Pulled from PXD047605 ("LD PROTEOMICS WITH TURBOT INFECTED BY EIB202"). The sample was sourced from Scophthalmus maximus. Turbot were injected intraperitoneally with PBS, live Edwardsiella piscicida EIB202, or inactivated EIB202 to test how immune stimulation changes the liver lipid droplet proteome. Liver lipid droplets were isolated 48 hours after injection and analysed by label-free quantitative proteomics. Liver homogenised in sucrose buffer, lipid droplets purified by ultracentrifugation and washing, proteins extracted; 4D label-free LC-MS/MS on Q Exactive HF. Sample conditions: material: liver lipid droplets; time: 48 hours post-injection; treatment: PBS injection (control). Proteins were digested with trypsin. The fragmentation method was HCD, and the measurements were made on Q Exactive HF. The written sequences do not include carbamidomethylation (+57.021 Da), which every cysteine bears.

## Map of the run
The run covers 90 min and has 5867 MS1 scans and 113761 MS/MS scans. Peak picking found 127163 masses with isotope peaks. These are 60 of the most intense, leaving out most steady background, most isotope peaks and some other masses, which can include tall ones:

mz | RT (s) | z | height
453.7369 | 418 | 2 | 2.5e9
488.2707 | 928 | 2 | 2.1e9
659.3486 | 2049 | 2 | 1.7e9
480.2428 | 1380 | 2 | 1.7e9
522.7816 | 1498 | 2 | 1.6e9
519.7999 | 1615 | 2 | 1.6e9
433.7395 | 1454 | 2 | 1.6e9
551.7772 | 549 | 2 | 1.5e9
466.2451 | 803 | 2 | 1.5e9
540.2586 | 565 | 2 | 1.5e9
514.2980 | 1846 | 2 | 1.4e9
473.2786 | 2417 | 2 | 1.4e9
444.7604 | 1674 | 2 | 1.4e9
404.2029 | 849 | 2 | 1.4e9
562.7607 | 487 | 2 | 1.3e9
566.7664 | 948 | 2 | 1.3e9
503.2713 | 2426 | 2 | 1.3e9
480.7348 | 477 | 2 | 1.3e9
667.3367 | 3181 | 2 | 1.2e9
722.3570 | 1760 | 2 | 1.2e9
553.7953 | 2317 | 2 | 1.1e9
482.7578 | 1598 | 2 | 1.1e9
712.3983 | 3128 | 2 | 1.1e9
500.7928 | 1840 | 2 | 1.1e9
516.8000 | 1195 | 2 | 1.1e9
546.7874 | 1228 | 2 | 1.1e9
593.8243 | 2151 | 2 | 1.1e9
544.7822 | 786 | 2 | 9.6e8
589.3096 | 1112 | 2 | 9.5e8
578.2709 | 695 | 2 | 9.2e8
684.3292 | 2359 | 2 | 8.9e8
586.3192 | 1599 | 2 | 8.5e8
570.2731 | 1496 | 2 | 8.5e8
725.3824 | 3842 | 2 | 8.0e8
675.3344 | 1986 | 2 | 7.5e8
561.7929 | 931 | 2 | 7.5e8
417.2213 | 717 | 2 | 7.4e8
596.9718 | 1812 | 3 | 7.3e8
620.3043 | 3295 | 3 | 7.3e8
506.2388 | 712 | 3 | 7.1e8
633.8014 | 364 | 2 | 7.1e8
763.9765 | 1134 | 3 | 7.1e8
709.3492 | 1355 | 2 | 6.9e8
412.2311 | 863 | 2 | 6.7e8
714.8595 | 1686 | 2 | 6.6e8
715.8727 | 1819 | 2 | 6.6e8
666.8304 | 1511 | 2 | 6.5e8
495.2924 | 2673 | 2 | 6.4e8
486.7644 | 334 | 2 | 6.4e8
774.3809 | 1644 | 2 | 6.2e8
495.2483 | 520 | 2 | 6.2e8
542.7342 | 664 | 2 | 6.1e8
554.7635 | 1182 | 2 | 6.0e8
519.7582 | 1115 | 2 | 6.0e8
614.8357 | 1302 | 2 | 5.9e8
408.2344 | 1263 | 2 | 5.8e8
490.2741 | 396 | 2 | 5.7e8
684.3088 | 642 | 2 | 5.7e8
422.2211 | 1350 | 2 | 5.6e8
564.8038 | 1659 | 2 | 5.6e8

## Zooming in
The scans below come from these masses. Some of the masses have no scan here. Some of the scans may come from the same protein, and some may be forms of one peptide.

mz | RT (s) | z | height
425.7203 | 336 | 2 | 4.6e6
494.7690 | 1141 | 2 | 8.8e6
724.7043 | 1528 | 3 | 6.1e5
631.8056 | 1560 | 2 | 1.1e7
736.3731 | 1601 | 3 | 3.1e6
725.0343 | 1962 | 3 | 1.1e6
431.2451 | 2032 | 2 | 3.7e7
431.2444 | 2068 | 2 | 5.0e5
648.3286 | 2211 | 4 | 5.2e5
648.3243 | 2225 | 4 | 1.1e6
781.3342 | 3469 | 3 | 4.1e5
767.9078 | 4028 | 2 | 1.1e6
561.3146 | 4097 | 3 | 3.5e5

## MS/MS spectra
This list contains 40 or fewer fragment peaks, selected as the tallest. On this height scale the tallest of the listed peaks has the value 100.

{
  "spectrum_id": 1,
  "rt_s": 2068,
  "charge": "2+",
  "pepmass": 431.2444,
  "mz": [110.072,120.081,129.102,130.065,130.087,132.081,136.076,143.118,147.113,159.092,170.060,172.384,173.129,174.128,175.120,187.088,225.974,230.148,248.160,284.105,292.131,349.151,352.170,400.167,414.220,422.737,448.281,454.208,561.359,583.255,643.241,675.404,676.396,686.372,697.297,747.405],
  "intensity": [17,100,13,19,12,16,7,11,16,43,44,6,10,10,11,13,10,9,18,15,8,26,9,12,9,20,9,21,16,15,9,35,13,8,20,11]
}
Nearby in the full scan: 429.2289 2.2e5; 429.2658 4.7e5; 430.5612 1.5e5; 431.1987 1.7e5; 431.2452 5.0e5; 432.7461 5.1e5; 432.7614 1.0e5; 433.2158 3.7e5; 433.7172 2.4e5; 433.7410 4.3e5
Assignments: y1-H2O 129.10, y1-NH3 130.09, y1 147.11, imm(W) 159.09, y2-H2O 230.15, y2 248.16, b2-NH3 284.11, b3 414.22, parent-NH3^2 422.74, y4 448.28, y5 561.36, y6 675.40
ID: WNISLTK
Confidence in the match: near certain

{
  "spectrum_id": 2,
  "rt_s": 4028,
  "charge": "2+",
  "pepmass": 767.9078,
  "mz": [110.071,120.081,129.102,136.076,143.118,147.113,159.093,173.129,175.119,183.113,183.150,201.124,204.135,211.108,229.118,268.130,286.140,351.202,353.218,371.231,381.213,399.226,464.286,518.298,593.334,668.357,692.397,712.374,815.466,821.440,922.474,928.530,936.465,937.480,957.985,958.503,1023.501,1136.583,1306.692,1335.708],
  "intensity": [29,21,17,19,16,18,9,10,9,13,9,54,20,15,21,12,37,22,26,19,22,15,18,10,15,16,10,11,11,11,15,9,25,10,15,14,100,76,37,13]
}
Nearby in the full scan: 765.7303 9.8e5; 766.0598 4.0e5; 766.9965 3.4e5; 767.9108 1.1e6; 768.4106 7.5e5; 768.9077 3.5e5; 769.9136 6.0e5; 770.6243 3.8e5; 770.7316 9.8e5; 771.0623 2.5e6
Assignments: imm(F) 120.08, y1-H2O 129.10, y1 147.11, a2 201.12, y2 204.14, b2-H2O 211.11, b2 229.12, b3-H2O 268.13, b3 286.14, y3 351.20, a4 371.23, b4-H2O 381.21, b4 399.23, y4 464.29, y5 593.33, y6 692.40, y7 821.44, y8 936.47, y9 1023.50, y10 1136.58, y12 1306.69
ID: EVGLLSDEVELFGK
Confidence in the match: near certain

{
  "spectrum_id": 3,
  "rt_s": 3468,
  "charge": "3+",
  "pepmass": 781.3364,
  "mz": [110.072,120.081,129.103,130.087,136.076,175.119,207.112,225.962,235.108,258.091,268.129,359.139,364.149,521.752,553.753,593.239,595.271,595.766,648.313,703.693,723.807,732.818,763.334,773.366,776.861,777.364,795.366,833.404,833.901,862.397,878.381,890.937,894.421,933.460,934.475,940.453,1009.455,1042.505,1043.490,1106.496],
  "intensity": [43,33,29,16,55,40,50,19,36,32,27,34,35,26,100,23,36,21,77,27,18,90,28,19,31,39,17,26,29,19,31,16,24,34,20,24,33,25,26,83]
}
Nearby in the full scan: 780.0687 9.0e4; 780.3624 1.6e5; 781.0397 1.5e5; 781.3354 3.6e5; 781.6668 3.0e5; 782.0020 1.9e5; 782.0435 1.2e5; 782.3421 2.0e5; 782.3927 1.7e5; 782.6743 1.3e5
Assignments: imm(F) 120.08, y1 175.12, b3-H2O 268.13, PCT internal 359.14, y9-CH4SO^2 521.75, y9^2 553.75, y10-H2O^2 595.27, y10-NH3^2 595.77, y12-H2O^2 723.81, y12^2 732.82, b8 878.38, y7 894.42, y8 1009.46, y9-CH4SO 1042.51, y9 1106.50
ID: GDLGDCFIPCTPN(deam)GCM(ox)ELIR
Confidence in the match: very likely

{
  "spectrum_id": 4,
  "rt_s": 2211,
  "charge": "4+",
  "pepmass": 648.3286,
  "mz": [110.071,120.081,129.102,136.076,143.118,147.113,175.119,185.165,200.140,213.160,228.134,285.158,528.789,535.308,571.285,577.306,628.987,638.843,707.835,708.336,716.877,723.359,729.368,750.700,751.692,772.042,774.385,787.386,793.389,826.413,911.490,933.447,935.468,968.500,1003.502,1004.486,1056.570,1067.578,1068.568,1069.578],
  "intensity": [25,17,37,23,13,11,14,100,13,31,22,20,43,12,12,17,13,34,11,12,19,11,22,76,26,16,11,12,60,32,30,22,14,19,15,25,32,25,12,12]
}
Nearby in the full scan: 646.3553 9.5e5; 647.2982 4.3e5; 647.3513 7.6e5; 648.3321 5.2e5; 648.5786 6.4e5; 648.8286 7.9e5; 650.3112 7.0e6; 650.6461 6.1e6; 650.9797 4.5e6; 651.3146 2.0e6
Assignments: imm(H) 110.07, y1-H2O 129.10, y1 147.11, a2 185.17, b2 213.16, VGA internal 228.13, y10^2 571.29, y12^2 707.84, y12^2+i 708.34, y19^3 750.70, y20^3 774.39, y21^3 793.39, y22^3 826.41, y8 933.45, y17^2 1003.50, y9 1004.49
ID: IVGAPM(ox)HDLLLWSHATVTTCHSK
Confidence in the match: very likely

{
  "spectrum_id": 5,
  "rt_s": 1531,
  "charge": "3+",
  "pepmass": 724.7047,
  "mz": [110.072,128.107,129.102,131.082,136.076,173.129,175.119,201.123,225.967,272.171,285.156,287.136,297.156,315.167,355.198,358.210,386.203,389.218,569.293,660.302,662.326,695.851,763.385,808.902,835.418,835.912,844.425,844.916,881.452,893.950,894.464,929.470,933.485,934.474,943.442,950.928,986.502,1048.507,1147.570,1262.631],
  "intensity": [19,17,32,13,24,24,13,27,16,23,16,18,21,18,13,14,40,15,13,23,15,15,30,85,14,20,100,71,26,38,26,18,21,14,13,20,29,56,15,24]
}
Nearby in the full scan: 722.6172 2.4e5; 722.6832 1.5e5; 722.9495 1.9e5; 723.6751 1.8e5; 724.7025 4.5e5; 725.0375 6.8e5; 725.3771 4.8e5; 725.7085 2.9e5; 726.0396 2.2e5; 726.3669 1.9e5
Assignments: y1-H2O 129.10, a2 173.13, b2 201.12, NAV internal 285.16, TNA internal 287.14, b3-H2O 297.16, b3 315.17, PEK internal 355.20, a4 358.21, b4 386.20, y4 389.22, PEKDV internal 569.29, y6 662.33, y13^2 695.85, y7 763.39, y15^2 808.90, y16-H2O^2 835.42, b16^2 835.91, y16^2 844.43, y17^2 893.95, y18^2 929.47, y9 933.49, y19^2 986.50, y10 1048.51, y11 1147.57
ID: VTNAVAPEKDVDGLTCINAGK
Confidence in the match: near certain

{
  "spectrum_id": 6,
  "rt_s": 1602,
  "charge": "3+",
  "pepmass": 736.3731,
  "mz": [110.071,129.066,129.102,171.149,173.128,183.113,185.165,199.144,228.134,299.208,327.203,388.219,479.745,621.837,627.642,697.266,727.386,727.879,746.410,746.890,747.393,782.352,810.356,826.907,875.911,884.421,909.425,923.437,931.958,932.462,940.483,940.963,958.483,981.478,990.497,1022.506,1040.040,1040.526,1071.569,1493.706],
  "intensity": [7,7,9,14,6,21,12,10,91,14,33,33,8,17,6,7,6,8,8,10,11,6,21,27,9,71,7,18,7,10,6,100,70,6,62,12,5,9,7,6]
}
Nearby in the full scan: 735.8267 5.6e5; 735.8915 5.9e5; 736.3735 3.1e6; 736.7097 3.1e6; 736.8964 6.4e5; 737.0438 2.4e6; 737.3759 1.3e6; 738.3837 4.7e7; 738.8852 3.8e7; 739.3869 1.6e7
Assignments: imm(H) 110.07, b2 129.07, y1-H2O 129.10, VV-CO internal 171.15, VV internal 199.14, b3 228.13, a4 299.21, b4 327.20, y4 388.22, y9^2 479.75, y7 746.41, y14^2 746.89, y14^2+i 747.39, y15^2 826.91, y16-NH3^2 875.91, y16^2 884.42, y17-H2O^2 931.96, y17-H2O^2+i 932.46, y17^2 940.96, y9 958.48, b10-H2O 981.48, y18^2 990.50, y19^2 1040.04, y10 1071.57
ID: GAVVIDCGINHIPDETKPSGK
Confidence in the match: near certain

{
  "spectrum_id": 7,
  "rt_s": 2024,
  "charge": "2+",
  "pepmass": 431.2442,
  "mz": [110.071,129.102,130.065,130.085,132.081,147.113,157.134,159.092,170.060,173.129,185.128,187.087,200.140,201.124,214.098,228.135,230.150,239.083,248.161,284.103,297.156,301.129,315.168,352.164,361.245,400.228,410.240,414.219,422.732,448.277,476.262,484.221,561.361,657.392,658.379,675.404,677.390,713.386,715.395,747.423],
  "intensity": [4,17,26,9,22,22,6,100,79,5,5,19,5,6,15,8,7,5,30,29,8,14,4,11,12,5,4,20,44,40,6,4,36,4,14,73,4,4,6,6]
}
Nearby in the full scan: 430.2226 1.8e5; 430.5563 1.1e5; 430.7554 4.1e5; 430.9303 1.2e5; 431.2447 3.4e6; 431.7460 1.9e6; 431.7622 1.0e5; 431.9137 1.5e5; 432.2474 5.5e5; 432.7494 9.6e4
The same precursor as scan 1. Recurring here: that scan's y1, y2, y4, y5 and y6.
Assignments: y1-H2O 129.10, y1-NH3 130.09, y1 147.11, imm(W) 159.09, IS-CO internal 173.13, NI-CO internal 200.14, IS internal 201.12, NI internal 228.14, y2-H2O 230.15, y2 248.16, b2-NH3 284.10, NIS-H2O internal 297.16, b2 301.13, NIS internal 315.17, y3 361.25, parent-NH3^2 422.73, y4 448.28, b4-NH3 484.22, y5 561.36, y6-H2O 657.39, y6-NH3 658.38, y6 675.40
ID: WNISLTK
Confidence in the match: near certain

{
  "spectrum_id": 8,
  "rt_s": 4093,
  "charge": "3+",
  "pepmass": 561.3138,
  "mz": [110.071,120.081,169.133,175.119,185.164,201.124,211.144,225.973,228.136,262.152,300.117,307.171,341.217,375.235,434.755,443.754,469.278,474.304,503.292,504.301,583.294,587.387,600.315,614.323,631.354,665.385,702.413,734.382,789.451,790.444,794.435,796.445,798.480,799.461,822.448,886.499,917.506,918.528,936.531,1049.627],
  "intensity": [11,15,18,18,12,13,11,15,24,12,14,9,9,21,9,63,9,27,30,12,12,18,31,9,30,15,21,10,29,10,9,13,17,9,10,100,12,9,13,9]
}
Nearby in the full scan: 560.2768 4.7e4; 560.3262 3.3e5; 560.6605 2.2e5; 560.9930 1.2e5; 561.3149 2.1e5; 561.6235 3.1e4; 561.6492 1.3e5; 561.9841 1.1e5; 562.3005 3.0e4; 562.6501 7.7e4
Assignments: y1 175.12, IS internal 201.12, b2 228.14, y2 262.15, PSD internal 300.12, b3 341.22, y3 375.24, y8-H2O^2 434.76, y8^2 443.75, b4 469.28, y4 474.30, b5-NH3 583.29, y5 587.39, b5 600.32, y6 702.41, y7 789.45, b7 796.45, y8 886.50
ID: LNLQMPVPSDIVISR
Confidence in the match: near certain

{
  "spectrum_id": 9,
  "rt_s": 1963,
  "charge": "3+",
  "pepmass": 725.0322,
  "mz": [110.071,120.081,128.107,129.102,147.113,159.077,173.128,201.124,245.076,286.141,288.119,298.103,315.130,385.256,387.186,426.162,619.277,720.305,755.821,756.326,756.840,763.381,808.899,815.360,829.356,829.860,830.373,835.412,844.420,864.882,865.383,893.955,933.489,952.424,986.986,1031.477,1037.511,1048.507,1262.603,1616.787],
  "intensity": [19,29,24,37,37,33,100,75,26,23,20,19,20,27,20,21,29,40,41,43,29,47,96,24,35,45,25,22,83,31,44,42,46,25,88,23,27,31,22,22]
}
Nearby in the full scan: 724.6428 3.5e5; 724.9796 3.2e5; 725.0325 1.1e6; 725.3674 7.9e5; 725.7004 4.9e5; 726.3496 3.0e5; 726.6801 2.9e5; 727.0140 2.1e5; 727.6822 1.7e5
Compared with scan 5, the neutral mass is about 0.98 Da heavier. The peaks in common include that scan's b2, y7, y9, y10, y15^2, y16^2 and y17^2. Moved by the same mass, divided by the ion's charge: that scan's b4 to 387.19, y19^2 to 986.99.
Assignments: y1-H2O 129.10, y1 147.11, a2 173.13, b2 201.12, N(deam)AV internal 286.14, TN(deam)A internal 288.12, b4 387.19, y7 763.38, y15^2 808.90, y16-H2O^2 835.41, y16^2 844.42, y17^2 893.96, y9 933.49, y19^2 986.99, y10-NH3 1031.48, y20^2 1037.51, y10 1048.51, y12 1262.60, y15 1616.79
ID: VTN(deam)AVAPEKDVDGLTCINAGK
Confidence in the match: near certain

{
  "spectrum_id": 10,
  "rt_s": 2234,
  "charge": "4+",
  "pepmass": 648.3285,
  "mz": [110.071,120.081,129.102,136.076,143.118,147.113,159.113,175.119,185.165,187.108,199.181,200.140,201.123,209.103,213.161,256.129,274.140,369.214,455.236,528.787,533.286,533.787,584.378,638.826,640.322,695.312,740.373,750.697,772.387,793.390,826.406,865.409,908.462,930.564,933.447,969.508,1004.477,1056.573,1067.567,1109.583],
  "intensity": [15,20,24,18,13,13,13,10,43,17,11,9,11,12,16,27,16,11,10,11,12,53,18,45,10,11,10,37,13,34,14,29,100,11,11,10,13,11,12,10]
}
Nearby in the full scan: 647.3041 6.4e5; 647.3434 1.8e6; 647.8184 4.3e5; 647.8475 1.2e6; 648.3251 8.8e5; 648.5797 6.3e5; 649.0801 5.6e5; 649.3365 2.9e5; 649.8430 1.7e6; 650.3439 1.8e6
The same precursor as scan 4 and at about the same time. Shared peaks include scan 4's b2, y1, y8, y9, y19^3, y21^3 and y22^3.
Assignments: imm(H) 110.07, y1-H2O 129.10, y1 147.11, a2 185.17, b2 213.16, y19^3 750.70, y21^3 793.39, y22^3 826.41, y8 933.45, y9 1004.48
ID: IVGAPM(ox)HDLLLWSHATVTTCHSK
Confidence in the match: very likely

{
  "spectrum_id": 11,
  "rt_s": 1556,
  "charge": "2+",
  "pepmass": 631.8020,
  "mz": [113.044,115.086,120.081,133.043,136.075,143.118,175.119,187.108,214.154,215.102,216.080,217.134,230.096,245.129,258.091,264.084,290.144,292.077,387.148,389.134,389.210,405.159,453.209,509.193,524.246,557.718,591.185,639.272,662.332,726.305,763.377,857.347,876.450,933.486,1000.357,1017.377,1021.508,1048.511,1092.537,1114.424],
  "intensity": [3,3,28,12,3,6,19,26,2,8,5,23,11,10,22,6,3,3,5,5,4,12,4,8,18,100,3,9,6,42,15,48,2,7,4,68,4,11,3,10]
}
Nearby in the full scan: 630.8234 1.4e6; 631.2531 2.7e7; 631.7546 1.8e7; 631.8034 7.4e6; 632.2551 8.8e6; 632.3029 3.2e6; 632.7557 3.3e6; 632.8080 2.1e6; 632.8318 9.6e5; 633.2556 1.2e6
Compared with scan 5, this peptide measures about 909.50 Da lighter. The peaks in common include scan 5's y4, y6, y7, y9 and y10.
Assignments: imm(C(cam)) 133.04, a2 187.11, b2 215.10, b4 387.15, y4 389.21, y6 662.33, y7 763.38, y8 876.45, y9 933.49, y10 1048.51
ID: DVDGLTCINAGK
Confidence in the match: very likely
Probably mixed in: FPCMSDAYDR (2+), giving y1 175.12, b2 245.13, y2 290.14, b3 405.16, y3 453.21, y4 524.25, y5 639.27, y6 726.31, y7 857.35, y8 1017.38, y9 1114.42

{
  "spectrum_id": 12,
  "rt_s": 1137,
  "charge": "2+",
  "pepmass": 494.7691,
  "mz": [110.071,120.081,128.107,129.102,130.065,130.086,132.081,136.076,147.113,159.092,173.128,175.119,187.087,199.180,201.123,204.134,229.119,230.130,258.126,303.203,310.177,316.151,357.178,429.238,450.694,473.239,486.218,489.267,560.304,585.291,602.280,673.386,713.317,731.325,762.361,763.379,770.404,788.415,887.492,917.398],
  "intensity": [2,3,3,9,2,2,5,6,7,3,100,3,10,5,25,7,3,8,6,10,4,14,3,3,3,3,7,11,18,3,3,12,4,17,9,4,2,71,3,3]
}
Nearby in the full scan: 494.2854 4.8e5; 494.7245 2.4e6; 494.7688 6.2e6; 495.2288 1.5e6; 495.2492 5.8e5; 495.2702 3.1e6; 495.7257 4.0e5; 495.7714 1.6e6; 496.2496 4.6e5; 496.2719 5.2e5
Assignments: y1-H2O 129.10, y1-NH3 130.09, y1 147.11, a2 173.13, b2 201.12, y2 204.13, DL internal 229.12, y3 303.20, b3 316.15, DLAG internal 357.18, b4 429.24, y5 489.27, y6 560.30, y7 673.39, y8-H2O 770.40, y8 788.42, y9 887.49
ID: TVDLAGEVGK
Confidence in the match: near certain
Probably mixed in: AWEEYYK (2+), giving b2 258.13, y2 310.18, y3 473.24, y4 602.28, y5 731.33, y6 917.40

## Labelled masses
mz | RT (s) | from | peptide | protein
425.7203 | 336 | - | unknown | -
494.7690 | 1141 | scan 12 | TVDLAGEVGK | C-1-tetrahydrofolate synthase, cytoplasmic (A0A6A4TJ41)
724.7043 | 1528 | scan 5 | VTNAVAPEKDVDGLTCINAGK | C-1-tetrahydrofolate synthase, cytoplasmic (A0A6A4TJ41)
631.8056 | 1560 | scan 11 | DVDGLTCINAGK | C-1-tetrahydrofolate synthase, cytoplasmic (A0A6A4TJ41)
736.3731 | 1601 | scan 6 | GAVVIDCGINHIPDETKPSGK | C-1-tetrahydrofolate synthase, cytoplasmic (A0A6A4TJ41)
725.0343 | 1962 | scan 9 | VTN(deam)AVAPEKDVDGLTCINAGK | C-1-tetrahydrofolate synthase, cytoplasmic (A0A6A4TJ41)
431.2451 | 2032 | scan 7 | WNISLTK | C-1-tetrahydrofolate synthase, cytoplasmic (A0A6A4TJ41)
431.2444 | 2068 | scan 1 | WNISLTK | C-1-tetrahydrofolate synthase, cytoplasmic (A0A6A4TJ41)
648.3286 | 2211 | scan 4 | IVGAPM(ox)HDLLLWSHATVTTCHSK | C-1-tetrahydrofolate synthase, cytoplasmic (A0A6A4TJ41)
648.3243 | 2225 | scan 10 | IVGAPM(ox)HDLLLWSHATVTTCHSK | C-1-tetrahydrofolate synthase, cytoplasmic (A0A6A4TJ41)
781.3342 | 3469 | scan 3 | GDLGDCFIPCTPN(deam)GCM(ox)ELIR | C-1-tetrahydrofolate synthase, cytoplasmic (A0A6A4TJ41)
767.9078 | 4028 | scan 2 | EVGLLSDEVELFGK | C-1-tetrahydrofolate synthase, cytoplasmic (A0A6A4TJ41)
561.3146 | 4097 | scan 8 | LNLQMPVPSDIVISR | C-1-tetrahydrofolate synthase, cytoplasmic (A0A6A4TJ41)

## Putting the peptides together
- Scans 1, 2, 3, 4, 5, 6, 7, 8, 9, 10, 11 and 12: 9 peptides of C-1-tetrahydrofolate synthase, cytoplasmic (F2P81_003666, A0A6A4TJ41). These scans cover residues 113-133, 137-156, 175-207, 229-249, 295-316 and 329-342 of its 1431 residues.